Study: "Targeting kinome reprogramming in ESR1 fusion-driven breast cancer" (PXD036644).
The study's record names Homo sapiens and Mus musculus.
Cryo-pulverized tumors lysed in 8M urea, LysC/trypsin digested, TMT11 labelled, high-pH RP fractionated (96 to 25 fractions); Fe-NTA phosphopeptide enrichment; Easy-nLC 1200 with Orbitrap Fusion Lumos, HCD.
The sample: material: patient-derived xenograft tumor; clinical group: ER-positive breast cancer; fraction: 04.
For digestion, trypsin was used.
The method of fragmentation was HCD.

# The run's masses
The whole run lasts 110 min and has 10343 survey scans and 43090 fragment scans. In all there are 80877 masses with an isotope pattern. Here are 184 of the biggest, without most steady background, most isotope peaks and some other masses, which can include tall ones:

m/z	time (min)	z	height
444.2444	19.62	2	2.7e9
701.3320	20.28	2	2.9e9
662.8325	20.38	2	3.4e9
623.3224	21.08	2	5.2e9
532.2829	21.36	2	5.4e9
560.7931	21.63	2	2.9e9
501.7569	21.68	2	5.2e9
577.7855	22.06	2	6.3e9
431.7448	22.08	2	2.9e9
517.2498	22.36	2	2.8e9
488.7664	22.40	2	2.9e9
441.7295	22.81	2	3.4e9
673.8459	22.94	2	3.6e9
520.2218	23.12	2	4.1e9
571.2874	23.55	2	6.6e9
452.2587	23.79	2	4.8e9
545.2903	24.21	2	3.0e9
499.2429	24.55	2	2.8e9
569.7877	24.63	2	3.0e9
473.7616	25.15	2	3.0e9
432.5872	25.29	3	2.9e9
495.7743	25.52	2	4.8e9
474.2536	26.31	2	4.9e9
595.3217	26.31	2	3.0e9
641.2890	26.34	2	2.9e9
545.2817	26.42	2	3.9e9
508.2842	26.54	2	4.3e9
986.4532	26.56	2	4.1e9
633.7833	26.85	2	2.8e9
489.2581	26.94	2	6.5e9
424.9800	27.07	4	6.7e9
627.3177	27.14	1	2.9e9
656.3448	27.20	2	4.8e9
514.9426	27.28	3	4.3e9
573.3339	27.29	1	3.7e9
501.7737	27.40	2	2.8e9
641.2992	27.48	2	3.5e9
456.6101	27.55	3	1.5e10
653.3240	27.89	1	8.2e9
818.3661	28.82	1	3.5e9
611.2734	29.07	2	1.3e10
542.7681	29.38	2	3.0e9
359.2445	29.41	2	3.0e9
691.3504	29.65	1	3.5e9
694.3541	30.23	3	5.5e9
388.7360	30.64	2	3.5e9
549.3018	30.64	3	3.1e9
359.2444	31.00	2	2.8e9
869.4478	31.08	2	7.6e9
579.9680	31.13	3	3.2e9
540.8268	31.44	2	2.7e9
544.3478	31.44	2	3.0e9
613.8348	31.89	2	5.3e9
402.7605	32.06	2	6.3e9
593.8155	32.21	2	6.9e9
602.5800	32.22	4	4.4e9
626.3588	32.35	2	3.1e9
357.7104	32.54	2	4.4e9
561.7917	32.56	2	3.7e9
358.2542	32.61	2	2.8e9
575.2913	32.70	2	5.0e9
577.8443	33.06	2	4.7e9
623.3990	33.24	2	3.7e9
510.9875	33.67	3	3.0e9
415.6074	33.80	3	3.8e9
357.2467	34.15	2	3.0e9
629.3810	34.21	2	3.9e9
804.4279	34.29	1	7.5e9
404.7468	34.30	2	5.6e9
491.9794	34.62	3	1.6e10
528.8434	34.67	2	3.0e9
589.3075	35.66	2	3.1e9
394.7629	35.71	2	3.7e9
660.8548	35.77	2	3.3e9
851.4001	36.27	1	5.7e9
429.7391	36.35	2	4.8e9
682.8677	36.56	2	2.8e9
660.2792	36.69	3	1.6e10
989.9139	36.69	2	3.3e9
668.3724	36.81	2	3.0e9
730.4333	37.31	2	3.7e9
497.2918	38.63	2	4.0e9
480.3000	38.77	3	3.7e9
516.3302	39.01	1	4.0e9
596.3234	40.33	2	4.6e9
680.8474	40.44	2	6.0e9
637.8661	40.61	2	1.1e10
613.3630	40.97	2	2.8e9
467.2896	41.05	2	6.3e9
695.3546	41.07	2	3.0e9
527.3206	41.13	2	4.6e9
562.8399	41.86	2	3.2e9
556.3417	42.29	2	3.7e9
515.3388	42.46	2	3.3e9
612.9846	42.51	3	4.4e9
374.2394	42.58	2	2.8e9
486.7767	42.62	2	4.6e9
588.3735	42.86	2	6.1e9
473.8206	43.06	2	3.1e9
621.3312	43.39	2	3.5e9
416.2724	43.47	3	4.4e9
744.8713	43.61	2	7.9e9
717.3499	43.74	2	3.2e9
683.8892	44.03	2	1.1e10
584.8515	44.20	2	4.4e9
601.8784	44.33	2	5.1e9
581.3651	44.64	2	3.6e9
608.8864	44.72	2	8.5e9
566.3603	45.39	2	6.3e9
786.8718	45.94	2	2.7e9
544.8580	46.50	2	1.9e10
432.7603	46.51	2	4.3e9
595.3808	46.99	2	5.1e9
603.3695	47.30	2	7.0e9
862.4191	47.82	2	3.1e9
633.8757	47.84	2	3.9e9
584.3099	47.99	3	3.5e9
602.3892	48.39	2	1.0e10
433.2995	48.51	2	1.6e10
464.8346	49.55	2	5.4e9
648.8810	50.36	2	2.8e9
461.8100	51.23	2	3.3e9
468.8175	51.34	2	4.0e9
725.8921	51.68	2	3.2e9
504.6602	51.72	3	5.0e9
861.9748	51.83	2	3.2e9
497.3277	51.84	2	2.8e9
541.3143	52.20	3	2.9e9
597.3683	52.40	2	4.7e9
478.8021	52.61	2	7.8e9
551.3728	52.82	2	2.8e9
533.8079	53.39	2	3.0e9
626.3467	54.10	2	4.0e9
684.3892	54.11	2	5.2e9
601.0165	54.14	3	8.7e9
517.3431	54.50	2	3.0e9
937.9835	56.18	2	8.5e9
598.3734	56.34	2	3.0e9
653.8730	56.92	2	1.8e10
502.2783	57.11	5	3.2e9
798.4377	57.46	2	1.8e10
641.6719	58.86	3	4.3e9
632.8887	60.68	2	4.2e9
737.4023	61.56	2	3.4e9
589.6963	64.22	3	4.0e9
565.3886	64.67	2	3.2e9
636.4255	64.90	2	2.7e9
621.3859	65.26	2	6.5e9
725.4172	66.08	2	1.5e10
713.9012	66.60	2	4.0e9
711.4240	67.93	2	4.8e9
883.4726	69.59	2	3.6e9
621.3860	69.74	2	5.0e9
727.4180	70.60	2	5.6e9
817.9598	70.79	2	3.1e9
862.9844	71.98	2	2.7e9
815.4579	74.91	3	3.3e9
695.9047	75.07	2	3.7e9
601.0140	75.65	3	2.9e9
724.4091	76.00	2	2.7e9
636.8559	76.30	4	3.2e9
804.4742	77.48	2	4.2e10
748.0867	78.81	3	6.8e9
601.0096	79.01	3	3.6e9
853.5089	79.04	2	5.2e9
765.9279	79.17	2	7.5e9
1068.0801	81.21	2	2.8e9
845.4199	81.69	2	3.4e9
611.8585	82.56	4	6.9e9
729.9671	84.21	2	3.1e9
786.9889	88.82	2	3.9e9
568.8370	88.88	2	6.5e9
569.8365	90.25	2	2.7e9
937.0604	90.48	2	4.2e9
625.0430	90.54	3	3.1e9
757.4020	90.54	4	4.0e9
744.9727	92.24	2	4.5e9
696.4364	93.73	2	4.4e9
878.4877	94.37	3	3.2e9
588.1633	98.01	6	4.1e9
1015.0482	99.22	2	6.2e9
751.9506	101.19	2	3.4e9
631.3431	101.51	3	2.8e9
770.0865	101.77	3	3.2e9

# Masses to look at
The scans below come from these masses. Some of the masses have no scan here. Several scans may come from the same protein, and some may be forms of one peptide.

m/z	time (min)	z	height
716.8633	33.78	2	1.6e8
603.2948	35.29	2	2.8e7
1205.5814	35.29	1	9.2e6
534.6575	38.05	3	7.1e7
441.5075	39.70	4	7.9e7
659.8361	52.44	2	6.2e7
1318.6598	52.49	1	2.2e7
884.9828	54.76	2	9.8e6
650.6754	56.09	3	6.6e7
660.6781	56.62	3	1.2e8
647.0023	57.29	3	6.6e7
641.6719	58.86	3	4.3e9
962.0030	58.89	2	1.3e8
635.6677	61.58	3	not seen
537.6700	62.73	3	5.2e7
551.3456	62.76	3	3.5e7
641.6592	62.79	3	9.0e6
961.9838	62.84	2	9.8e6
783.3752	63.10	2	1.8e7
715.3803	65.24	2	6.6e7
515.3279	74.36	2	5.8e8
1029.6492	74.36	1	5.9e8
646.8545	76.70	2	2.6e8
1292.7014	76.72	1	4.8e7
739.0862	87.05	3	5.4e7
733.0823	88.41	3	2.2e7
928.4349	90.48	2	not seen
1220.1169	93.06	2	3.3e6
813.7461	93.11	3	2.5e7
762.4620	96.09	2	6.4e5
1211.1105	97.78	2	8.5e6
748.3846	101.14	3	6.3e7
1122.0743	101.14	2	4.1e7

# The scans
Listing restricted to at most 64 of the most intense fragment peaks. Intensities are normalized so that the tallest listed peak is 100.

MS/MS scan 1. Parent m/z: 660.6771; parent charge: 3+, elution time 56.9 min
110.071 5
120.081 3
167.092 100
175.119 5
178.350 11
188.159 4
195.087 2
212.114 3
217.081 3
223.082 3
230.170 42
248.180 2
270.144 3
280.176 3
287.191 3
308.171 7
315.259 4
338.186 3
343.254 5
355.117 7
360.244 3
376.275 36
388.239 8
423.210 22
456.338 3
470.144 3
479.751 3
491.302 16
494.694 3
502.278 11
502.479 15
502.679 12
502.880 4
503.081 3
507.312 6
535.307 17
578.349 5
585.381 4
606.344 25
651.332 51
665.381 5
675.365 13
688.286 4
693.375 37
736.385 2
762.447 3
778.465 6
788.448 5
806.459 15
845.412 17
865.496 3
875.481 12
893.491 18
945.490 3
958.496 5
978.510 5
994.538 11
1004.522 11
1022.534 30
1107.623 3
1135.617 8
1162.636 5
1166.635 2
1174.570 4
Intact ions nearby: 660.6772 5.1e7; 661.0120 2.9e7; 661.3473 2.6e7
Labelled peaks: 376.275 is y1 | 491.302 is y2 | 651.332 is y3 | 845.412 is y4 | 423.210 is y4++ | 958.496 is y5 | 479.751 is y5++ | 1174.570 is y7 | 287.191 is b1 | 388.239 is b2 | 535.307 is b3 | 606.344 is b4 | 693.375 is b5 | 806.459 is b6 | 893.491 is b7 | 1022.534 is b8 | 1135.617 is b9 | 675.365 is b5-H2O | 788.448 is b6-H2O | 875.481 is b7-H2O | 1004.522 is b8-H2O | 360.244 is a2 | 507.312 is a3 | 578.349 is a4 | 665.381 is a5 | 778.465 is a6 | 865.496 is a7 | 994.538 is a8 | 1107.623 is a9 | 217.081 is int. SE | 280.176 is int. LH(cam)-CO | 308.171 is int. LH(cam) | 355.117 is int. H(cam)C(cam) | 470.144 is int. H(cam)C(cam)D | 110.071 is imm H | 120.081 is imm F | 230.170 is intact tag
Top hit: (tmt)-GTFASLSELH(cam)C(cam)DK(tmt) (probable, 90%)

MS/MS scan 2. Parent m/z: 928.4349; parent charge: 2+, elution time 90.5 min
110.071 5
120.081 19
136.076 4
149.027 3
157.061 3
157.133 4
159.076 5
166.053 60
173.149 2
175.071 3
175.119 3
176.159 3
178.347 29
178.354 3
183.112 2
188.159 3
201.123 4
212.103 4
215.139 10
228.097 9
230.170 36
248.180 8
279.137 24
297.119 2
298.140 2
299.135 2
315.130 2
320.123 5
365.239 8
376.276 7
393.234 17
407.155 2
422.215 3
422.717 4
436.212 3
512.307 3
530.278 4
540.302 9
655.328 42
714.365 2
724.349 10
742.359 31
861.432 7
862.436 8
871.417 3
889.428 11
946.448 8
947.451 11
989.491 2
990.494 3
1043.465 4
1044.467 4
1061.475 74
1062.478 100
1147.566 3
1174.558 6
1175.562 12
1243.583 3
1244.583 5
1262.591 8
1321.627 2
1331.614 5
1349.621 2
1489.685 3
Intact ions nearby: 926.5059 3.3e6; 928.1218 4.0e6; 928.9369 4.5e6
Labelled peaks: 166.053 is y1 | 279.137 is y2 | 393.234 is b1 | 540.302 is b2 | 655.328 is b3 | 742.359 is b4 | 889.428 is b5 | 946.448 is b6 | 1061.475 is b7 | 1174.558 is b8 | 215.139 is y2-CH4SO | 724.349 is b4-H2O | 871.417 is b5-H2O | 1043.465 is b7-H2O | 1243.583 is b9-H2O | 365.239 is a1 | 512.307 is a2 | 714.365 is a4 | 861.432 is a5 | 157.061 is int. SS-H2O | 159.076 is int. SA | 175.071 is int. SS | 183.112 is int. LS-H2O | 201.123 is int. LS | 320.123 is int. FGD | 407.155 is int. DSFG | 120.081 is imm F | 136.076 is imm Y | 230.170 is intact tag | 1044.467 is b7-H2O isotope
Top hit: (tmt)-YFDSFGDLSSASAIM(ox) (secure, 99%)

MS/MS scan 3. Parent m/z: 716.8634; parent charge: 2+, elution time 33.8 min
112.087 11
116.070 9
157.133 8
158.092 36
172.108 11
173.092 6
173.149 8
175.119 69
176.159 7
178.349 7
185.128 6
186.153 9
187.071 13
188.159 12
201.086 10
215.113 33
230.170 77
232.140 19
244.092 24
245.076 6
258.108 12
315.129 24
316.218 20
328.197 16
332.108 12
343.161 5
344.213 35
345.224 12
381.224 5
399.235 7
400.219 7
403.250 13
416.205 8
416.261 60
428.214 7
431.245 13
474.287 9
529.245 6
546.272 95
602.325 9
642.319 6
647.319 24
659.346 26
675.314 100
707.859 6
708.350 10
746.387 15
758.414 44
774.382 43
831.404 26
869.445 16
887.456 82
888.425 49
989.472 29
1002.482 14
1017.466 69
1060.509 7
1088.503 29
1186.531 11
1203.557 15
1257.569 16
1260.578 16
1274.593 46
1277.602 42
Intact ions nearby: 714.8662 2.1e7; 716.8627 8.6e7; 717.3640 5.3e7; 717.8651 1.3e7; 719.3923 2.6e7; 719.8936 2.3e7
Labelled peaks: 175.119 is y1 | 232.140 is y2 | 345.224 is y3 | 416.261 is y4 | 602.325 is y6 | 659.346 is y7 | 758.414 is y8 | 887.456 is y9 | 1002.482 is y10 | 344.213 is b1 | 431.245 is b2 | 546.272 is b3 | 675.314 is b4 | 774.382 is b5 | 831.404 is b6 | 888.425 is b7 | 1017.466 is b8 | 1088.503 is b9 | 158.092 is y1-NH3 | 215.113 is y2-NH3 | 328.197 is y3-NH3 | 399.235 is y4-NH3 | 642.319 is y7-NH3 | 869.445 is y9-H2O | 529.245 is b3-NH3 | 316.218 is a1 | 403.250 is a2 | 647.319 is a4 | 746.387 is a5 | 989.472 is a8 | 1060.509 is a9 | 707.859 is p-H2O++ | 708.350 is p-NH3++ | 157.133 is int. AL-CO | 173.092 is int. EA-CO | 185.128 is int. AL | 187.071 is int. GE | 201.086 is int. EA | 244.092 is int. GGE | 245.076 is int. DE | 258.108 is int. GEA | 315.129 is int. GGEA | 332.108 is int. SDE | 343.161 is int. EVGG | 112.087 is imm R-NH3 | 230.170 is intact tag
Top hit: (tmt)-NSDEVGGEALGR (secure, 99%)

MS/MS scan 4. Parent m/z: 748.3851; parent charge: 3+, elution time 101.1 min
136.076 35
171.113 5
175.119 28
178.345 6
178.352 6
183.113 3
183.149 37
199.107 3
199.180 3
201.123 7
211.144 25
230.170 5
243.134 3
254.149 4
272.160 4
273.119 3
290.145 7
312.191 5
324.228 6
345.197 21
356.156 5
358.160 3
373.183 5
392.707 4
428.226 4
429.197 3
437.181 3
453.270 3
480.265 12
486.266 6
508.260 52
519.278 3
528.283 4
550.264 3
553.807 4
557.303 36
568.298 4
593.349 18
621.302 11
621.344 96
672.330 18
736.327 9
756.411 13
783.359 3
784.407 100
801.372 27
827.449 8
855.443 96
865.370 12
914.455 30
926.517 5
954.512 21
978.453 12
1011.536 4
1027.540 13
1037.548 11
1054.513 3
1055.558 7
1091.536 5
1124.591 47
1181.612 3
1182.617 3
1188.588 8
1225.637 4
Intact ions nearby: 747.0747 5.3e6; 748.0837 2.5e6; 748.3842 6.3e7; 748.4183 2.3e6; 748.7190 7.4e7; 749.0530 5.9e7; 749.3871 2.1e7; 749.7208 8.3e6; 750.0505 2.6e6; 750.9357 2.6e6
Labelled peaks: 175.119 is y1 | 290.145 is y2 | 437.181 is y3 | 550.264 is y4 | 621.302 is y5 | 736.327 is y6 | 865.370 is y7 | 978.453 is y8 | 1091.536 is y9 | 1188.588 is y10 | 345.197 is b1 | 508.260 is b2 | 621.344 is b3 | 784.407 is b4 | 855.443 is b5 | 954.512 is b6 | 1055.558 is b7 | 273.119 is y2-NH3 | 373.183 is y3-CH4SO | 486.266 is y4-CH4SO | 557.303 is y5-CH4SO | 672.330 is y6-CH4SO | 801.372 is y7-CH4SO | 914.455 is y8-CH4SO | 1027.540 is y9-CH4SO | 1124.591 is y10-CH4SO | 1225.637 is y11-CH4SO | 1037.548 is b7-H2O | 480.265 is a2 | 593.349 is a3 | 756.411 is a4 | 827.449 is a5 | 926.517 is a6 | 171.113 is int. AV | 183.113 is int. VT-H2O | 183.149 is int. PL-CO | 199.107 is int. TP | 201.123 is int. VT | 211.144 is int. PL | 243.134 is int. LE | 254.149 is int. AVT-H2O | 272.160 is int. AVT | 312.191 is int. TPL | 324.228 is int. PLL | 358.160 is int. LED | 429.197 is int. LEDA | 453.270 is int. PLLE | 568.298 is int. PLLED | 136.076 is imm Y | 230.170 is intact tag
Top hit: (tmt)-DYIYAVTPLLEDALM(ox)DR (secure, 99%)

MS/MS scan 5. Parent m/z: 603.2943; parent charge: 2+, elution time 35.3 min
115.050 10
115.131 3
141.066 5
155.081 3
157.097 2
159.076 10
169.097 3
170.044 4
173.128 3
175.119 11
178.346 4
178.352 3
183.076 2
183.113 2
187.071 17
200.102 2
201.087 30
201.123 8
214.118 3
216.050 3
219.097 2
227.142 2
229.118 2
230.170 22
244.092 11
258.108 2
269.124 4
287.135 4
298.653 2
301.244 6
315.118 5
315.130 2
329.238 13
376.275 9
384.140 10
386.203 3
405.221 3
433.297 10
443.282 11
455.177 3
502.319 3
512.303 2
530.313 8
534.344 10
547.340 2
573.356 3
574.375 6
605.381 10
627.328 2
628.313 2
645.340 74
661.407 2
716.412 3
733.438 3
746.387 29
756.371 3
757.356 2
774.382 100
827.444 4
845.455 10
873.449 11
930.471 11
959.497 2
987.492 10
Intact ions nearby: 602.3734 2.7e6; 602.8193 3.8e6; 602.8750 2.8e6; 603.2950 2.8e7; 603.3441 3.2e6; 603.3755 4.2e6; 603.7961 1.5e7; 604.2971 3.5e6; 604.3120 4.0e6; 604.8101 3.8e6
Labelled peaks: 219.097 is y2 | 329.238 is b1 | 443.282 is b2 | 530.313 is b3 | 645.340 is b4 | 774.382 is b5 | 873.449 is b6 | 930.471 is b7 | 987.492 is b8 | 201.087 is y2-H2O | 258.108 is y3-H2O | 315.130 is y4-H2O | 512.303 is b3-H2O | 627.328 is b4-H2O | 628.313 is b4-NH3 | 756.371 is b5-H2O | 757.356 is b5-NH3 | 301.244 is a1 | 502.319 is a3 | 746.387 is a5 | 845.455 is a6 | 959.497 is a8 | 115.050 is int. GG | 157.097 is int. VG | 159.076 is int. GE-CO | 187.071 is int. GE | 201.123 is int. EV-CO | 214.118 is int. VGG | 229.118 is int. EV | 244.092 is int. GGE | 230.170 is intact tag
Top hit: (tmt)-VNSDEVGGEA (secure, 99%)

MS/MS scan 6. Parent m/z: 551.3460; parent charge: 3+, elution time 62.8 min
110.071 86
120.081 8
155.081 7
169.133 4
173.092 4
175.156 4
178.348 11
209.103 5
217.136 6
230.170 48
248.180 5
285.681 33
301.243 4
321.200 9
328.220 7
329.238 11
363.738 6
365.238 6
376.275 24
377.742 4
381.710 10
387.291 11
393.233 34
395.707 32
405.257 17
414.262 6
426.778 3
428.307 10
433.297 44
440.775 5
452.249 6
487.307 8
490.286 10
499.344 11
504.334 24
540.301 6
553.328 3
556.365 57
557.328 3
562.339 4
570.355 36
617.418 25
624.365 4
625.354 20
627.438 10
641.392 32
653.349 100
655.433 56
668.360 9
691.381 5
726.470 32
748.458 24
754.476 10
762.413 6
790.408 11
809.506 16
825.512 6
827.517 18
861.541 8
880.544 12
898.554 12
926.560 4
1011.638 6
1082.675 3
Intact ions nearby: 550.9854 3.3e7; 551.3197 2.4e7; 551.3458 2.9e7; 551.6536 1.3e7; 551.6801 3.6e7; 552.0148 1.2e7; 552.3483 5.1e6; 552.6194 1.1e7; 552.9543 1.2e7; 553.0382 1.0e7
Labelled peaks: 376.275 is y1 | 570.355 is y2 | 285.681 is y2++ | 641.392 is y3 | 321.200 is y3++ | 754.476 is y4 | 377.742 is y4++ | 825.512 is y5 | 926.560 is y6 | 329.238 is b1 | 428.307 is b2 | 499.344 is b3 | 556.365 is b4 | 655.433 is b5 | 726.470 is b6 | 827.517 is b7 | 898.554 is b8 | 1011.638 is b9 | 1082.675 is b10 | 553.328 is y2-NH3 | 624.365 is y3-NH3 | 809.506 is b7-H2O | 880.544 is b8-H2O | 301.243 is a1 | 627.438 is a5 | 155.081 is int. AT-H2O | 173.092 is int. AT | 110.071 is imm H | 230.170 is intact tag
Top hit: (tmt)-VVAGVATALAH(cam)K(tmt) (probable, 90%)

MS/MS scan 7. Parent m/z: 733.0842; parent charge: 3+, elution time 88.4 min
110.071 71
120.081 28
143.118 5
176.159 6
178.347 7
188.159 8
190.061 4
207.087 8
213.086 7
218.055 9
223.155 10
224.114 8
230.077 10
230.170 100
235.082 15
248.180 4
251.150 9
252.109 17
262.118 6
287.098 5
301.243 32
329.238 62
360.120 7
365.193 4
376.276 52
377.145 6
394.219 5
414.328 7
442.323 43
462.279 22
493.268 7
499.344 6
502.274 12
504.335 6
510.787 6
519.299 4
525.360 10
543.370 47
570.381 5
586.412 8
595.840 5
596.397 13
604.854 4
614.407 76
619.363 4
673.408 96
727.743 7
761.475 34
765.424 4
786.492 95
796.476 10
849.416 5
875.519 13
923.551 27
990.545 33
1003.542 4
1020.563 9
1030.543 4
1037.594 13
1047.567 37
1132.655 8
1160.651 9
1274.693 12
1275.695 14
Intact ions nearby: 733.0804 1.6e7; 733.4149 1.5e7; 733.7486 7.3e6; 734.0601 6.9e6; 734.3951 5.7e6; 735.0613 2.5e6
Labelled peaks: 376.276 is y1 | 673.408 is y4 | 786.492 is y5 | 923.551 is y6 | 462.279 is y6++ | 1037.594 is y7 | 519.299 is y7++ | 329.238 is b1 | 442.323 is b2 | 543.370 is b3 | 614.407 is b4 | 761.475 is b5 | 875.519 is b6 | 990.545 is b7 | 1047.567 is b8 | 1160.651 is b9 | 1274.693 is b10 | 1020.563 is y7-NH3 | 510.787 is y7-NH3++ | 595.840 is y9-NH3++ | 525.360 is b3-H2O | 596.397 is b4-H2O | 1030.543 is b8-NH3 | 301.243 is a1 | 414.328 is a2 | 586.412 is a4 | 1132.655 is a9 | 223.155 is int. HL-CO | 224.114 is int. NH-CO | 230.077 is int. ND | 251.150 is int. HL | 252.109 is int. NH | 262.118 is int. FN | 287.098 is int. NDG | 365.193 is int. LNH | 377.145 is int. FND | 110.071 is imm H | 120.081 is imm F | 230.170 is intact tag | 1275.695 is b10 isotope
Top hit: (tmt)-VITAFNDGLNHLD(-h2o)SLK(tmt) (favoured, 75%); (tmt)-VITAFNDGLNHLDS(-h2o)LK(tmt) (outside chance, 15%)

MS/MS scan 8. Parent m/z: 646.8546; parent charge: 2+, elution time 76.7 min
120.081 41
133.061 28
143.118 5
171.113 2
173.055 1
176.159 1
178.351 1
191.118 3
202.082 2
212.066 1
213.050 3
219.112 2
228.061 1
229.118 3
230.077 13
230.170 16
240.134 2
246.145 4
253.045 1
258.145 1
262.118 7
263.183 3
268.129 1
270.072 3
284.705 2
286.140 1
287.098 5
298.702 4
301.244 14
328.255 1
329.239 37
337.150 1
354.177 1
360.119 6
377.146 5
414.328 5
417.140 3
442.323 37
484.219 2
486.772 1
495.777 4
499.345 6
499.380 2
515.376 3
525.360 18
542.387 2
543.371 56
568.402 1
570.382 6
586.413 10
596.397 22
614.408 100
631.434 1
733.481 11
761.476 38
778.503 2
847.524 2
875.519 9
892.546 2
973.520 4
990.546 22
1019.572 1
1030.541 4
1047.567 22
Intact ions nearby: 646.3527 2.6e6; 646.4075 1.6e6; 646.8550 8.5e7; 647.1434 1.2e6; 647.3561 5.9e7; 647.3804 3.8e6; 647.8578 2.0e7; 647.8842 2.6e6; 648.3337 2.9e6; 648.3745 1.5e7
Labelled peaks: 133.061 is y1 | 246.145 is y2 | 329.239 is b1 | 442.323 is b2 | 543.371 is b3 | 614.408 is b4 | 761.476 is b5 | 875.519 is b6 | 990.546 is b7 | 1047.567 is b8 | 229.118 is y2-NH3 | 286.140 is y3-NH3 | 525.360 is b3-H2O | 596.397 is b4-H2O | 973.520 is b7-NH3 | 1030.541 is b8-NH3 | 301.244 is a1 | 414.328 is a2 | 515.376 is a3 | 586.413 is a4 | 733.481 is a5 | 847.524 is a6 | 1019.572 is a8 | 143.118 is int. GL-CO | 171.113 is int. GL | 173.055 is int. DG | 191.118 is int. AF-CO | 202.082 is int. ND-CO | 219.112 is int. AF | 230.077 is int. ND | 262.118 is int. FN | 287.098 is int. NDG | 377.146 is int. FND | 120.081 is imm F | 230.170 is intact tag
Top hit: (tmt)-VITAFNDGLN (secure, 99%)

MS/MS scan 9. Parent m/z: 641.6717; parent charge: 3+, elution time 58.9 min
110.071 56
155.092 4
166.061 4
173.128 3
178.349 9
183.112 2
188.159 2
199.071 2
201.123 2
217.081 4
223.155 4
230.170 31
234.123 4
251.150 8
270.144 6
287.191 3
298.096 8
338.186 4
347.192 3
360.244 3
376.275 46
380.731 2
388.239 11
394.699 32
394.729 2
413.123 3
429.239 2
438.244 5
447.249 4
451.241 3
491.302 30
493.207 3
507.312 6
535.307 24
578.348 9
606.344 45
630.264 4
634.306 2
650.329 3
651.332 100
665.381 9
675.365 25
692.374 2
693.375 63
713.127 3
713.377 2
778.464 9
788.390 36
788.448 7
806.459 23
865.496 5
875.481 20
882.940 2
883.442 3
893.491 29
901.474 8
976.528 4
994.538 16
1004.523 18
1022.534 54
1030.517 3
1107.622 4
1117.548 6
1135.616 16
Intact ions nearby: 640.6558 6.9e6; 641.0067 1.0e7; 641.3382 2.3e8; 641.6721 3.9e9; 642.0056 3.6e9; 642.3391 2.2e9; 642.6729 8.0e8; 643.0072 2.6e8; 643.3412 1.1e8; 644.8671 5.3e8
Relative to scan 1, this peptide measures about 57.02 Da lighter. Shared peaks include that scan's b5, b6, b7, b8, b9, y1, y2 and y3. Shifted by that mass, divided by the ion's charge: scan 1's y4 to 788.390, y4++ to 394.699, y5 to 901.474, y5++ to 451.241, y7 to 1117.548.
Labelled peaks: 376.275 is y1 | 491.302 is y2 | 651.332 is y3 | 788.390 is y4 | 394.699 is y4++ | 901.474 is y5 | 451.241 is y5++ | 1030.517 is y6 | 1117.548 is y7 | 287.191 is b1 | 388.239 is b2 | 535.307 is b3 | 606.344 is b4 | 693.375 is b5 | 806.459 is b6 | 893.491 is b7 | 1022.534 is b8 | 1135.616 is b9 | 634.306 is y3-NH3 | 650.329 is y9-H2O++ | 675.365 is b5-H2O | 788.448 is b6-H2O | 875.481 is b7-H2O | 1004.523 is b8-H2O | 360.244 is a2 | 507.312 is a3 | 578.348 is a4 | 665.381 is a5 | 778.464 is a6 | 865.496 is a7 | 994.538 is a8 | 1107.622 is a9 | 173.128 is int. SL-CO | 183.112 is int. SL-H2O | 199.071 is int. SE-H2O | 201.123 is int. SL | 217.081 is int. SE | 223.155 is int. LH-CO | 251.150 is int. LH | 298.096 is int. HC(cam) | 413.123 is int. HC(cam)D | 110.071 is imm H | 230.170 is intact tag
Top hit: (tmt)-GTFASLSELHC(cam)DK(tmt) (secure, 99%)

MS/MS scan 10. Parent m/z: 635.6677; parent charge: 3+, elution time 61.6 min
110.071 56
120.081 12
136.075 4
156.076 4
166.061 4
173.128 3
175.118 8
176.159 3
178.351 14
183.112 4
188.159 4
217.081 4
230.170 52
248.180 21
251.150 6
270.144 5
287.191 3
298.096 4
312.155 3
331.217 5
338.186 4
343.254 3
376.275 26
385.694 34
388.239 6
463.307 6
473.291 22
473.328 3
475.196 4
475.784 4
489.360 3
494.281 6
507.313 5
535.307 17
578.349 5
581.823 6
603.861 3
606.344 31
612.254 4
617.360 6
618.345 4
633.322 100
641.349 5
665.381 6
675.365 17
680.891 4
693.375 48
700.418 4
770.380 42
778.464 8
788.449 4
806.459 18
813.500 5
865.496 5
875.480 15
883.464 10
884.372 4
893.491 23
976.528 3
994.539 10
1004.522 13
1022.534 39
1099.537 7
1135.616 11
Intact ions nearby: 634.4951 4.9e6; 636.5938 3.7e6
Compared with scan 9, the neutral mass is about 18.01 Da lighter. Shared peaks include scan 9's b3, b4, b5, b6, b7, b8, b9 and y1. Shifted by that mass, divided by the ion's charge: scan 9's y2 to 473.291, y3 to 633.322, y4 to 770.380, y4++ to 385.694, y5 to 883.464.
Labelled peaks: 376.275 is y1 | 473.291 is y2 | 633.322 is y3 | 770.380 is y4 | 385.694 is y4++ | 883.464 is y5 | 1099.537 is y7 | 287.191 is b1 | 388.239 is b2 | 535.307 is b3 | 606.344 is b4 | 693.375 is b5 | 806.459 is b6 | 893.491 is b7 | 1022.534 is b8 | 1135.616 is b9 | 675.365 is b5-H2O | 788.449 is b6-H2O | 875.480 is b7-H2O | 1004.522 is b8-H2O | 507.313 is a3 | 578.349 is a4 | 665.381 is a5 | 778.464 is a6 | 865.496 is a7 | 994.539 is a8 | 217.081 is int. SE | 251.150 is int. LH | 298.096 is int. HC(cam) | 110.071 is imm H | 120.081 is imm F | 230.170 is intact tag
Top hit: (tmt)-GTFASLSELHC(cam)D(-h2o)K(tmt) (probable, 90%)

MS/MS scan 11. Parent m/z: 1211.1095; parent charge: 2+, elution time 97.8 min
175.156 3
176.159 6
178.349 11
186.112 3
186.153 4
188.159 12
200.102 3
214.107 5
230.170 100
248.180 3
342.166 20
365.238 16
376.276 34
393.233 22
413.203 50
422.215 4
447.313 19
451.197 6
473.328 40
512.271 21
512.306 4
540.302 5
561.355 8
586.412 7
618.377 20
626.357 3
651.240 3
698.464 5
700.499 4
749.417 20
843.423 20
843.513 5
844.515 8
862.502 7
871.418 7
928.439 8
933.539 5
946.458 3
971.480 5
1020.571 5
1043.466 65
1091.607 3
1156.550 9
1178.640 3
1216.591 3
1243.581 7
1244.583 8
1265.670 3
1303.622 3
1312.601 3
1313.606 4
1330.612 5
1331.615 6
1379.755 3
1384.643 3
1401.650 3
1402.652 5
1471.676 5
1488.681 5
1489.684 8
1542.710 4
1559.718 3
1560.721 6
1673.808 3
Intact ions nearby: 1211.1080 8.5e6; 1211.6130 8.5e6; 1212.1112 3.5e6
Labelled peaks: 376.276 is y1 | 447.313 is y2 | 561.355 is y3 | 618.377 is y4 | 749.417 is y5 | 862.502 is y6 | 933.539 is y7 | 1020.571 is y8 | 1091.607 is y9 | 1178.640 is y10 | 1265.670 is y11 | 393.233 is b1 | 540.302 is b2 | 871.418 is b5 | 928.439 is b6 | 1043.466 is b7 | 1156.550 is b8 | 1243.581 is b9 | 1330.612 is b10 | 1401.650 is b11 | 1488.681 is b12 | 1559.718 is b13 | 1312.601 is b10-H2O | 365.238 is a1 | 512.306 is a2 | 843.423 is a5 | 230.170 is intact tag | 1244.583 is b9 isotope | 1313.606 is b10-H2O isotope | 1331.615 is b10 isotope | 1489.684 is b12 isotope | 1560.721 is b13 isotope
Top hit: (tmt)-YFD(-h2o)SFGDLSSASAIMGNAK(tmt) (favoured, 65%); (tmt)-YFDSFGD(-h2o)LSSASAIMGNAK(tmt) (outside chance, 10%); (tmt)-YFDS(-h2o)FGDLSSASAIMGNAK(tmt) (outside chance, 10%)

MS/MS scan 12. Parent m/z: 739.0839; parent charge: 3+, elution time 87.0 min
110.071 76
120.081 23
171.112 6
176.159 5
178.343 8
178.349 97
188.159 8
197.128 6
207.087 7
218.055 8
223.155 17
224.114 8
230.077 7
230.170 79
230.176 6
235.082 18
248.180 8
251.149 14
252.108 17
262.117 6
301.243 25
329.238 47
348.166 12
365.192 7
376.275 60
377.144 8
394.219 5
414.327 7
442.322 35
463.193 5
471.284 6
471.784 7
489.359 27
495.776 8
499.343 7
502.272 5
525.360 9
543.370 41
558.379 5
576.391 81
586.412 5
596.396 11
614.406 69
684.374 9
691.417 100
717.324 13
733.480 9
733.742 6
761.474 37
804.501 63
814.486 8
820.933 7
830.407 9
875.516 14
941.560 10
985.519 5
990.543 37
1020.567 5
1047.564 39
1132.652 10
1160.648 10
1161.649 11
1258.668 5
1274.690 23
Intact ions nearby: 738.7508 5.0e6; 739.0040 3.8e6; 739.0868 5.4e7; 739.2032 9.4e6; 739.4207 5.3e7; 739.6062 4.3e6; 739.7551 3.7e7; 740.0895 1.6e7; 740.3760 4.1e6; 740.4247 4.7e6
Against scan 8, this peptide measures about 922.54 Da heavier. The peaks in common include scan 8's b1, b2, b3, b4, b5, b6, b7 and b8.
Labelled peaks: 376.275 is y1 | 489.359 is y2 | 576.391 is y3 | 691.417 is y4 | 804.501 is y5 | 941.560 is y6 | 471.284 is y6++ | 329.238 is b1 | 442.322 is b2 | 543.370 is b3 | 614.406 is b4 | 761.474 is b5 | 875.516 is b6 | 990.543 is b7 | 1047.564 is b8 | 1160.648 is b9 | 1274.690 is b10 | 558.379 is y3-H2O | 525.360 is b3-H2O | 596.396 is b4-H2O | 301.243 is a1 | 414.327 is a2 | 586.412 is a4 | 733.480 is a5 | 1132.652 is a9 | 171.112 is int. GL | 223.155 is int. HL-CO | 224.114 is int. NH-CO | 230.077 is int. ND | 251.149 is int. HL | 252.108 is int. NH | 262.117 is int. FN | 365.192 is int. LNH | 377.144 is int. FND | 110.071 is imm H | 120.081 is imm F | 230.170 is intact tag | 471.784 is y6++ isotope | 1161.649 is b9 isotope
Top hit: (tmt)-VITAFNDGLNHLDSLK(tmt) (secure, 99%)

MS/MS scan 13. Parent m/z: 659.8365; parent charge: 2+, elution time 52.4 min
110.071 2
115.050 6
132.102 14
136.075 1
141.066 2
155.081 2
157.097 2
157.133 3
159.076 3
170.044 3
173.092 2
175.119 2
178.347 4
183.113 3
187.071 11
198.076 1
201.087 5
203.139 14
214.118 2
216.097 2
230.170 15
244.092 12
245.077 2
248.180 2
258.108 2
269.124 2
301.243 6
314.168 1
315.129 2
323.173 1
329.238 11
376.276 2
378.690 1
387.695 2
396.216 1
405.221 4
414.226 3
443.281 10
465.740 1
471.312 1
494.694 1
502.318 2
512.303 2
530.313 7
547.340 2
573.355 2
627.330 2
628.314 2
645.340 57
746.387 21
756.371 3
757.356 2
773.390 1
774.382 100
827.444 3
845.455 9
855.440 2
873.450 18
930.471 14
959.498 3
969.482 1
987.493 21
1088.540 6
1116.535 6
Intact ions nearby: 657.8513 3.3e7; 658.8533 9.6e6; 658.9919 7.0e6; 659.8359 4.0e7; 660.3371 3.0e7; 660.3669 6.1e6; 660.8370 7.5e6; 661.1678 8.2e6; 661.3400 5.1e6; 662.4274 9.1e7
Against scan 5, this peptide measures about 113.08 Da heavier. Recurring here: that scan's b1, b2, b3, b4, b5, b6, b7 and b8.
Labelled peaks: 132.102 is y1 | 203.139 is y2 | 329.238 is b1 | 443.281 is b2 | 530.313 is b3 | 645.340 is b4 | 774.382 is b5 | 873.450 is b6 | 930.471 is b7 | 987.493 is b8 | 1116.535 is b9 | 314.168 is y3-H2O | 512.303 is b3-H2O | 627.330 is b4-H2O | 628.314 is b4-NH3 | 756.371 is b5-H2O | 757.356 is b5-NH3 | 855.440 is b6-H2O | 969.482 is b8-H2O | 301.243 is a1 | 502.318 is a3 | 746.387 is a5 | 845.455 is a6 | 959.498 is a8 | 1088.540 is a9 | 115.050 is int. GG | 157.097 is int. VG | 159.076 is int. GE-CO | 173.092 is int. EA-CO | 187.071 is int. GE | 201.087 is int. EA | 214.118 is int. VGG | 244.092 is int. GGE | 245.077 is int. DE | 258.108 is int. GEA | 315.129 is int. GGEA | 230.170 is intact tag
Top hit: (tmt)-VNSDEVGGEAL (secure, 99%)

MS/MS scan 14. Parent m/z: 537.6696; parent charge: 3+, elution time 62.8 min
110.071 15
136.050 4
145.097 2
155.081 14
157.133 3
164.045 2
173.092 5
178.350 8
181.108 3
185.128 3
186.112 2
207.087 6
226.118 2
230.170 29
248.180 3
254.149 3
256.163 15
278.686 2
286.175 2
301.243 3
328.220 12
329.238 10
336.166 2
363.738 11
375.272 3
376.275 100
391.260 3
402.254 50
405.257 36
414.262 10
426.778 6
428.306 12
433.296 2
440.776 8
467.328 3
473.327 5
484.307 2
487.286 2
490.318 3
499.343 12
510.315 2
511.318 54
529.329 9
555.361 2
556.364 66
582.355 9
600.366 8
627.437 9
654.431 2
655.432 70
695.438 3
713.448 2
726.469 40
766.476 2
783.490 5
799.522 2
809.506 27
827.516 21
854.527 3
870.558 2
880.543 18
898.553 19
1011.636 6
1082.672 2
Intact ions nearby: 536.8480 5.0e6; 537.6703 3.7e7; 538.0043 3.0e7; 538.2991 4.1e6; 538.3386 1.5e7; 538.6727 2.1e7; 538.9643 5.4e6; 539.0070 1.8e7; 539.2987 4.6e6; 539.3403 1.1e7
Compared with scan 6, this peptide measures about 41.03 Da lighter. Shared peaks include that scan's b4, b5, b6, b7, b8, b9, b10 and y1. Moved by the same mass: scan 6's y2 to 529.329, y3 to 600.366, y4 to 713.448.
Labelled peaks: 376.275 is y1 | 529.329 is y2 | 600.366 is y3 | 713.448 is y4 | 329.238 is b1 | 428.306 is b2 | 499.343 is b3 | 556.364 is b4 | 655.432 is b5 | 726.469 is b6 | 827.516 is b7 | 898.553 is b8 | 1011.636 is b9 | 1082.672 is b10 | 511.318 is y2-H2O | 582.355 is y3-H2O | 695.438 is y4-H2O | 809.506 is b7-H2O | 880.543 is b8-H2O | 301.243 is a1 | 627.437 is a5 | 799.522 is a7 | 870.558 is a8 | 145.097 is int. AT-CO | 155.081 is int. AT-H2O | 157.133 is int. AL-CO | 173.092 is int. AT | 185.128 is int. AL | 256.163 is int. ALA | 286.175 is int. TAL | 110.071 is imm H | 230.170 is intact tag
Top hit: (tmt)-VVAGVATALAH(ox)K(tmt) (probable, 90%)

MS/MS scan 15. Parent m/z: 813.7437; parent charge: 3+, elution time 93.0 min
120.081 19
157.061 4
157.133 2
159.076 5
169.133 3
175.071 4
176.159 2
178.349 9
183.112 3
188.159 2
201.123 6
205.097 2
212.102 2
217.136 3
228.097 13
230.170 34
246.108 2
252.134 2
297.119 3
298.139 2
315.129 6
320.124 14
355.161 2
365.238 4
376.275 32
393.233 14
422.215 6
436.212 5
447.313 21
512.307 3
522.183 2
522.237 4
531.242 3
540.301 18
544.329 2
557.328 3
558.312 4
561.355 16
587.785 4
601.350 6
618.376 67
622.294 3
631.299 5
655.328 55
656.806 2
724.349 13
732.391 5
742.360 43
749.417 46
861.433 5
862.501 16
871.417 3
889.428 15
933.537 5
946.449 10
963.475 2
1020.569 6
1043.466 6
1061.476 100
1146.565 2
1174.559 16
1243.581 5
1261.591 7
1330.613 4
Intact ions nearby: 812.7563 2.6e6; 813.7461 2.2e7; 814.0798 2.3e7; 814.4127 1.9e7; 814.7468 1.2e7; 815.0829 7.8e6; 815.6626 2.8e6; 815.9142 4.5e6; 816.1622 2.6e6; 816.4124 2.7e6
Compared with scan 2, this peptide measures about 583.35 Da heavier. Shared peaks include that scan's b1, b2, b3, b4, b5, b6, b7 and b8. Moved by the same mass: scan 2's y1 to 749.417 (y5 here), y2 to 862.501 (y6 here).
Labelled peaks: 376.275 is y1 | 447.313 is y2 | 561.355 is y3 | 618.376 is y4 | 749.417 is y5 | 862.501 is y6 | 933.537 is y7 | 1020.569 is y8 | 393.233 is b1 | 540.301 is b2 | 655.328 is b3 | 742.360 is b4 | 889.428 is b5 | 946.449 is b6 | 1061.476 is b7 | 1174.559 is b8 | 1261.591 is b9 | 544.329 is y3-NH3 | 601.350 is y4-NH3 | 732.391 is y5-NH3 | 724.349 is b4-H2O | 871.417 is b5-H2O | 1043.466 is b7-H2O | 1243.581 is b9-H2O | 1330.613 is b10-H2O | 365.238 is a1 | 512.307 is a2 | 861.433 is a5 | 1146.565 is a8 | 157.061 is int. SS-H2O | 159.076 is int. SA | 175.071 is int. SS | 183.112 is int. LS-H2O | 201.123 is int. LS | 205.097 is int. FG | 228.097 is int. SSA-H2O | 246.108 is int. SSA | 320.124 is int. FGD | 120.081 is imm F | 230.170 is intact tag
Top hit: (tmt)-YFDSFGDLSSASAIMGNAK(tmt) (secure, 99%)

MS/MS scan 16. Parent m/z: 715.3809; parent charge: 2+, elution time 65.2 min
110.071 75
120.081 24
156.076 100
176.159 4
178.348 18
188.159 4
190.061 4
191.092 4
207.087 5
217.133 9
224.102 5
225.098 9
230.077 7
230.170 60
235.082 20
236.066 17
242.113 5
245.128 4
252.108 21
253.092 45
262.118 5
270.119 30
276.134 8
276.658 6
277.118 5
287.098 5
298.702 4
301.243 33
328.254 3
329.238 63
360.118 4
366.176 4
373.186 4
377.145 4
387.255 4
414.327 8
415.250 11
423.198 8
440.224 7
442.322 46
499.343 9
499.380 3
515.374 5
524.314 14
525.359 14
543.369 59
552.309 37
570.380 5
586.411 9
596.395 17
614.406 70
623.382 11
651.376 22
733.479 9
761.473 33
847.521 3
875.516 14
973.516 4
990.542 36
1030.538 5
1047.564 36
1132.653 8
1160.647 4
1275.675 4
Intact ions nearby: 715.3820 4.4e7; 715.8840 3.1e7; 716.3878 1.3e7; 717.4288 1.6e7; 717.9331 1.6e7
Against scan 8, the neutral mass is about 137.05 Da heavier. Shared peaks include that scan's b1, b2, b3, b4, b5, b6, b7 and b8. Shifted by that mass: that scan's y1 to 270.119 (y2 here).
Labelled peaks: 156.076 is y1 | 270.119 is y2 | 440.224 is y4 | 329.238 is b1 | 442.322 is b2 | 543.369 is b3 | 614.406 is b4 | 761.473 is b5 | 875.516 is b6 | 990.542 is b7 | 1047.564 is b8 | 1160.647 is b9 | 252.108 is y2-H2O | 253.092 is y2-NH3 | 366.176 is y3-NH3 | 423.198 is y4-NH3 | 525.359 is b3-H2O | 596.395 is b4-H2O | 973.516 is b7-NH3 | 1030.538 is b8-NH3 | 301.243 is a1 | 414.327 is a2 | 515.374 is a3 | 586.411 is a4 | 733.479 is a5 | 847.521 is a6 | 1132.653 is a9 | 230.077 is int. ND | 262.118 is int. FN | 287.098 is int. NDG | 377.145 is int. FND | 110.071 is imm H | 120.081 is imm F | 230.170 is intact tag
Top hit: (tmt)-VITAFNDGLNH (secure, 99%)

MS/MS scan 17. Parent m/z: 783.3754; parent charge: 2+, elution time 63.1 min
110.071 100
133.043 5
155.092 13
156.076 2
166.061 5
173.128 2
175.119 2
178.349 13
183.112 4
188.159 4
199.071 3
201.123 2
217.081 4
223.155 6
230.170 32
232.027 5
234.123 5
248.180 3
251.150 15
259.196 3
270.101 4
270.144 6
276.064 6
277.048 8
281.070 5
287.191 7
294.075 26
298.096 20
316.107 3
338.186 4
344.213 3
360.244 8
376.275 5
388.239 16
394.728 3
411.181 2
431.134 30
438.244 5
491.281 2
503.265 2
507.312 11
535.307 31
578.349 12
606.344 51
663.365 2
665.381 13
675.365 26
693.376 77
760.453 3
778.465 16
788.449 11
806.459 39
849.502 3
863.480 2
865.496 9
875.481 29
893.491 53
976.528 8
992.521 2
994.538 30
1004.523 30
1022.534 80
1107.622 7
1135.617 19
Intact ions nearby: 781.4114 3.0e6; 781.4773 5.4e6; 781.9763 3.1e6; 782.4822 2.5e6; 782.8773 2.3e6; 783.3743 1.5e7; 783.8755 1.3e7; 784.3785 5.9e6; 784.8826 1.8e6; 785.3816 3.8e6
Against scan 9, the neutral mass is about 357.26 Da lighter. Shared peaks include scan 9's b2, b3, b4, b5, b6, b7, b8 and b9. Moved by the same mass: that scan's y3 to 294.075 (y2 here), y4 to 431.134 (y3 here).
Labelled peaks: 294.075 is y2 | 431.134 is y3 | 287.191 is b1 | 388.239 is b2 | 535.307 is b3 | 606.344 is b4 | 693.376 is b5 | 806.459 is b6 | 893.491 is b7 | 1022.534 is b8 | 1135.617 is b9 | 276.064 is y2-H2O | 675.365 is b5-H2O | 788.449 is b6-H2O | 875.481 is b7-H2O | 1004.523 is b8-H2O | 259.196 is a1 | 360.244 is a2 | 507.312 is a3 | 578.349 is a4 | 665.381 is a5 | 778.465 is a6 | 865.496 is a7 | 994.538 is a8 | 1107.622 is a9 | 173.128 is int. SL-CO | 183.112 is int. SL-H2O | 199.071 is int. SE-H2O | 201.123 is int. SL | 217.081 is int. SE | 223.155 is int. LH-CO | 251.150 is int. LH | 270.101 is int. HC(cam)-CO | 298.096 is int. HC(cam) | 411.181 is int. LHC(cam) | 110.071 is imm H | 133.043 is imm C(cam) | 230.170 is intact tag
Top hit: (tmt)-GTFASLSELHC(cam)D (secure, 99%)

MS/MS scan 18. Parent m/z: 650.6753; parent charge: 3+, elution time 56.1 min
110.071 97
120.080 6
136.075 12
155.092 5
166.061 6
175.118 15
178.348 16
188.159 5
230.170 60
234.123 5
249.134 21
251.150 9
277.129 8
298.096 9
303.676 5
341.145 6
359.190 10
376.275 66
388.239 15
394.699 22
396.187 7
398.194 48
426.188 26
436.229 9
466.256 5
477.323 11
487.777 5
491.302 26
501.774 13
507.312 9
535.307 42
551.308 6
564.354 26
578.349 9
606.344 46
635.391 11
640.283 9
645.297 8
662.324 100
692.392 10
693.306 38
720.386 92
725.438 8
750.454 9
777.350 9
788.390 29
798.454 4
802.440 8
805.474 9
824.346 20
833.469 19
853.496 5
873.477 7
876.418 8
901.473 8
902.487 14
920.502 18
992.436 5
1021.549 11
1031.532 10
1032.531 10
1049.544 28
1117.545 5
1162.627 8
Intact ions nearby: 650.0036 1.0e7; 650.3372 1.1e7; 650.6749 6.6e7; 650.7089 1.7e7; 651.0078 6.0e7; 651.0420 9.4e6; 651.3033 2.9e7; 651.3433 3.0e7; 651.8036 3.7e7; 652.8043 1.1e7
Labelled peaks: 376.275 is y1 | 491.302 is y2 | 788.390 is y4 | 394.699 is y4++ | 901.473 is y5 | 1117.545 is y7 | 388.239 is b2 | 535.307 is b3 | 606.344 is b4 | 720.386 is b5 | 833.469 is b6 | 920.502 is b7 | 1049.544 is b8 | 1162.627 is b9 | 902.487 is b7-H2O | 1031.532 is b8-H2O | 507.312 is a3 | 578.349 is a4 | 692.392 is a5 | 805.474 is a6 | 1021.549 is a8 | 251.150 is int. LH | 298.096 is int. HC(cam) | 110.071 is imm H | 120.080 is imm F | 230.170 is intact tag | 1032.531 is b8-H2O isotope
Top hit: (tmt)-GTFANLSELHC(cam)DK(tmt) (secure, 99%)

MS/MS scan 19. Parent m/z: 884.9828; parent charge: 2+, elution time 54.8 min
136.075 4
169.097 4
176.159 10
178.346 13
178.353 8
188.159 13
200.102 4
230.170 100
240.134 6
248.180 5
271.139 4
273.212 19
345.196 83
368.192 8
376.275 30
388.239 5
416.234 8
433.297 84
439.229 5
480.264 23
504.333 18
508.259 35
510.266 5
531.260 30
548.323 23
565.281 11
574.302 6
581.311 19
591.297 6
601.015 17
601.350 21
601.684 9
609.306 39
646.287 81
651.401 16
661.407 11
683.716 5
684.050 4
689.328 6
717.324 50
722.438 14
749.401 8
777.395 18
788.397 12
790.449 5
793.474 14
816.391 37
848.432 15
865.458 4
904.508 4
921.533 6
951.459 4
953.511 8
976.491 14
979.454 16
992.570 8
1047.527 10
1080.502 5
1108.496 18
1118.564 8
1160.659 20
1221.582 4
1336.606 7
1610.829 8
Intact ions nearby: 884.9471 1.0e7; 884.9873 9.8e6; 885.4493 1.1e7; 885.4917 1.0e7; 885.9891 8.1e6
Labelled peaks: nothing assigned
Top hit: unknown

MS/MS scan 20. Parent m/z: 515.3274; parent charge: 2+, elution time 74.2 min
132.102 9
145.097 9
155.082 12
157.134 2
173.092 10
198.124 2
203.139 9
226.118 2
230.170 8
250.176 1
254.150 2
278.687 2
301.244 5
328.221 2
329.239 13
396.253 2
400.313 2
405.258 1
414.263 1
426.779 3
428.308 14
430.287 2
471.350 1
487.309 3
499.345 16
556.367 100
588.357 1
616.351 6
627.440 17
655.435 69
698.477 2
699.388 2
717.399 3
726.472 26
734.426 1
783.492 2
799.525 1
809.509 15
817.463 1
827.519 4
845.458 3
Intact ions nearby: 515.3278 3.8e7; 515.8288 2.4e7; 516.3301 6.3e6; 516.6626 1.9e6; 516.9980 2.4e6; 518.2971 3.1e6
Compared with scan 6, the neutral mass is about 622.38 Da lighter. The peaks in common include that scan's b1, b2, b3, b4, b5, b6 and b7. Shifted by that mass: that scan's y4 to 132.102 (y1 here), y5 to 203.139 (y2 here).
Labelled peaks: 132.102 is y1 | 203.139 is y2 | 329.239 is b1 | 428.308 is b2 | 499.345 is b3 | 556.367 is b4 | 655.435 is b5 | 726.472 is b6 | 827.519 is b7 | 809.509 is b7-H2O | 301.244 is a1 | 400.313 is a2 | 471.350 is a3 | 627.440 is a5 | 698.477 is a6 | 799.525 is a7 | 145.097 is int. AT-CO | 155.082 is int. AT-H2O | 173.092 is int. AT | 230.170 is intact tag
Top hit: (tmt)-VVAGVATAL (secure, 99%)

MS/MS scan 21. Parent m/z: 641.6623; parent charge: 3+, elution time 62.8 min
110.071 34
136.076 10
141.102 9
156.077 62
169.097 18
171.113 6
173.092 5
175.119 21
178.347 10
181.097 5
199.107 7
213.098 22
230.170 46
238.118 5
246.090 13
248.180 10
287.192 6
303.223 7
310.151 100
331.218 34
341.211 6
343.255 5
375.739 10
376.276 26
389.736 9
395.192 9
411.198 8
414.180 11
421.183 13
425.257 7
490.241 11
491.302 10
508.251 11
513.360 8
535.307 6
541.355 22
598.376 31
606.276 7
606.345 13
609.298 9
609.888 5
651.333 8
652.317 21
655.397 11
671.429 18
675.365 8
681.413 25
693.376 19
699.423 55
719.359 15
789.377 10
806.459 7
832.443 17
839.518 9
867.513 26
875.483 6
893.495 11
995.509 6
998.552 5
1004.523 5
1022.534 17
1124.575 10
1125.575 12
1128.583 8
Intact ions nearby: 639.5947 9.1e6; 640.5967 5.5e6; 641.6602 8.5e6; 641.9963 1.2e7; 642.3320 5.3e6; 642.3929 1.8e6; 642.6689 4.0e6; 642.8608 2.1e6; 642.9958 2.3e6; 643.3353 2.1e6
Labelled peaks: 156.077 is y1 | 213.098 is y2 | 310.151 is y3 | 411.198 is y4 | 508.251 is y5 | 609.298 is y6 | 331.218 is b1 | 541.355 is b3 | 598.376 is b4 | 699.423 is b5 | 867.513 is b7 | 998.552 is b8 | 490.241 is y5-H2O | 681.413 is b5-H2O | 303.223 is a1 | 513.360 is a3 | 671.429 is a5 | 839.518 is a7 | 141.102 is int. PA-CO | 169.097 is int. PA | 171.113 is int. IG | 173.092 is int. AT | 181.097 is int. TP-H2O | 199.107 is int. TP | 246.090 is int. MN | 414.180 is int. PAMN | 110.071 is imm H | 230.170 is intact tag
Top hit: (tmt)-TPIGTPAMNMATPTPGH (secure, 99%)

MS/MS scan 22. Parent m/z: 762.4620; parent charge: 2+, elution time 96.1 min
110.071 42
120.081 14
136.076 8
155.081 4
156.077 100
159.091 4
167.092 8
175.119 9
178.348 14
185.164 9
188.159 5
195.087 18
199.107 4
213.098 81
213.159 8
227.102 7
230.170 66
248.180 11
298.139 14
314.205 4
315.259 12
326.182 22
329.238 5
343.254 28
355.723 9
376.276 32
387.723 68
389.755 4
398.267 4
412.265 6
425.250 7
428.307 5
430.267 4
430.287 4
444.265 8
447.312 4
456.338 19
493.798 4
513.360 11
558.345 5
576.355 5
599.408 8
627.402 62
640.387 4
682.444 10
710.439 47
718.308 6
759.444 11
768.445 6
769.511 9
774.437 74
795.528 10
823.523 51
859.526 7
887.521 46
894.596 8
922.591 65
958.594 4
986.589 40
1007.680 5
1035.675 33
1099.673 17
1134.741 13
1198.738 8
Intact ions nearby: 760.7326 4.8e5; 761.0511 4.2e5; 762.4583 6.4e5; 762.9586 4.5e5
Labelled peaks: 156.077 is y1 | 213.098 is y2 | 326.182 is y3 | 425.250 is y4 | 343.254 is b1 | 456.338 is b2 | 513.360 is b3 | 627.402 is b4 | 774.437 is b5 | 887.521 is b6 | 986.589 is b7 | 1099.673 is b8 | 1198.738 is b9 | 195.087 is y2-H2O | 710.439 is b5-CH4SO | 823.523 is b6-CH4SO | 922.591 is b7-CH4SO | 1035.675 is b8-CH4SO | 1134.741 is b9-CH4SO | 315.259 is a1 | 599.408 is a4 | 859.526 is a6 | 958.594 is a7 | 185.164 is int. IV-CO | 213.159 is int. IV | 110.071 is imm H | 230.170 is intact tag
Top hit: (tmt)-LLGNM(ox)IVIVLGH (secure, 99%)

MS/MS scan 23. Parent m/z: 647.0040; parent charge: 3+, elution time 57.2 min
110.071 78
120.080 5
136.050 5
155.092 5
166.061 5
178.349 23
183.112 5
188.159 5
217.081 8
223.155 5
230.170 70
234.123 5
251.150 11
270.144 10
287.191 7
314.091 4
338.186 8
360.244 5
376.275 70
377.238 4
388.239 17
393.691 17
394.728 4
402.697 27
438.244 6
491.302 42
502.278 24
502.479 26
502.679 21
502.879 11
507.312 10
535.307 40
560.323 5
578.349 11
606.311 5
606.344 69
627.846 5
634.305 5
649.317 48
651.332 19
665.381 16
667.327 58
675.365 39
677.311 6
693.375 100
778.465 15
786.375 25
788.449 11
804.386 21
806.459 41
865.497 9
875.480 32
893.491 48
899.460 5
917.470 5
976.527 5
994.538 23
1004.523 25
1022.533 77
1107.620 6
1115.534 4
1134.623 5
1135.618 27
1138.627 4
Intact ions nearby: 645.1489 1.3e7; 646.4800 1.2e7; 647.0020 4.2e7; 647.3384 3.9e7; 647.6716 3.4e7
Compared with scan 9, this peptide measures about 16.00 Da heavier. Recurring here: that scan's b5, b6, b7, b8, b9, y1, y2 and y3. Shifted by that mass, divided by the ion's charge: scan 9's y4 to 804.386, y4++ to 402.697, y5 to 917.470.
Labelled peaks: 376.275 is y1 | 491.302 is y2 | 651.332 is y3 | 804.386 is y4 | 402.697 is y4++ | 917.470 is y5 | 667.327 is y9++ | 287.191 is b1 | 388.239 is b2 | 535.307 is b3 | 606.344 is b4 | 693.375 is b5 | 806.459 is b6 | 893.491 is b7 | 1022.533 is b8 | 1135.618 is b9 | 634.305 is y3-NH3 | 786.375 is y4-H2O | 393.691 is y4-H2O++ | 899.460 is y5-H2O | 1115.534 is y7-H2O | 675.365 is b5-H2O | 788.449 is b6-H2O | 875.480 is b7-H2O | 1004.523 is b8-H2O | 360.244 is a2 | 507.312 is a3 | 578.349 is a4 | 665.381 is a5 | 778.465 is a6 | 865.497 is a7 | 994.538 is a8 | 1107.620 is a9 | 217.081 is int. SE | 314.091 is int. H(ox)C(cam) | 110.071 is imm H | 120.080 is imm F | 230.170 is intact tag
Top hit: (tmt)-GTFASLSELH(ox)C(cam)DK(tmt) (probable, 90%)

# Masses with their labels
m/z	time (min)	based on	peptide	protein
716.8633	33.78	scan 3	(tmt)-NSDEVGGEALGR	Hbb-b1 (or a close relative)
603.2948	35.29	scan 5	(tmt)-VNSDEVGGEA	Hbb-b1 (or a close relative)
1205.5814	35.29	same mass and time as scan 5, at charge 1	(tmt)-VNSDEVGGEA	Hbb-b1 (or a close relative)
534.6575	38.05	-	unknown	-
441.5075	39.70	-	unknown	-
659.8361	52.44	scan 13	(tmt)-VNSDEVGGEAL	Hbb-b1 (or a close relative)
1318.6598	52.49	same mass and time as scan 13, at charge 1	(tmt)-VNSDEVGGEAL	Hbb-b1 (or a close relative)
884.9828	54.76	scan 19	unknown	-
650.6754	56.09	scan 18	(tmt)-GTFANLSELHC(cam)DK(tmt)	a variant or close relative of Hbb-b1
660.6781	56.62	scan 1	(tmt)-GTFASLSELH(cam)C(cam)DK(tmt)	Hbb-b1 (or a close relative)
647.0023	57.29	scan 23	(tmt)-GTFASLSELH(ox)C(cam)DK(tmt)	Hbb-b1 (or a close relative)
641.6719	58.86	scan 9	(tmt)-GTFASLSELHC(cam)DK(tmt)	Hbb-b1 (or a close relative)
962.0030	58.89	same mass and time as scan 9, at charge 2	(tmt)-GTFASLSELHC(cam)DK(tmt)	Hbb-b1 (or a close relative)
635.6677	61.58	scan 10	(tmt)-GTFASLSELHC(cam)D(-h2o)K(tmt)	Hbb-b1 (or a close relative)
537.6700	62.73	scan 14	(tmt)-VVAGVATALAH(ox)K(tmt)	Hbb-b1 (or a close relative)
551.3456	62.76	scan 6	(tmt)-VVAGVATALAH(cam)K(tmt)	Hbb-b1 (or a close relative)
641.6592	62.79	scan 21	(tmt)-TPIGTPAMNMATPTPGH	SF3B1
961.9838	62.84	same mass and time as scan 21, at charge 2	(tmt)-TPIGTPAMNMATPTPGH	SF3B1
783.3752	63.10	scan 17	(tmt)-GTFASLSELHC(cam)D	Hbb-b1 (or a close relative)
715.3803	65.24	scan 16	(tmt)-VITAFNDGLNH	Hbb-b1 (or a close relative)
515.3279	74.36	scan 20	(tmt)-VVAGVATAL	Hbb-b1 (or a close relative)
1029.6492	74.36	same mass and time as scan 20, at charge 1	(tmt)-VVAGVATAL	Hbb-b1 (or a close relative)
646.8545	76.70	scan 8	(tmt)-VITAFNDGLN	Hbb-b1 (or a close relative)
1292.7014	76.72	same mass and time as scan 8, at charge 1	(tmt)-VITAFNDGLN	Hbb-b1 (or a close relative)
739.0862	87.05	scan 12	(tmt)-VITAFNDGLNHLDSLK(tmt)	Hbb-b1 (or a close relative)
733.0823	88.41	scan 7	(tmt)-VITAFNDGLNHLD(-h2o)SLK(tmt) (site uncertain)	Hbb-b1 (or a close relative)
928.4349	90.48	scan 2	(tmt)-YFDSFGDLSSASAIM(ox)	Hbb-b1 (or a close relative)
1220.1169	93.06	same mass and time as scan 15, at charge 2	(tmt)-YFDSFGDLSSASAIMGNAK(tmt)	Hbb-b1 (or a close relative)
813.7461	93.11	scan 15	(tmt)-YFDSFGDLSSASAIMGNAK(tmt)	Hbb-b1 (or a close relative)
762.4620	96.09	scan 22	(tmt)-LLGNM(ox)IVIVLGH	Hbb-b1 (or a close relative)
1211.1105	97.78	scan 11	(tmt)-YFD(-h2o)SFGDLSSASAIMGNAK(tmt) (site uncertain)	Hbb-b1 (or a close relative)
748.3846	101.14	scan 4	(tmt)-DYIYAVTPLLEDALM(ox)DR	SF3B1
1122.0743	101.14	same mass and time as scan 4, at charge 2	(tmt)-DYIYAVTPLLEDALM(ox)DR	SF3B1

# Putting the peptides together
- Scans 1, 2, 3, 5, 6, 7, 8, 9, 10, 11, 12, 13, 14, 15, 16, 17, 18, 20, 22 and 23: 14 peptides of Hemoglobin subunit beta-1 (Hbb-b1, P02088, Mus musculus) or of its close relatives.
- Scans 4 and 21: 2 peptides of Splicing factor 3B subunit 1 (SF3B1, O75533, Homo sapiens). These scans cover residues 358-374 and 1164-1180 of its 1304 residues.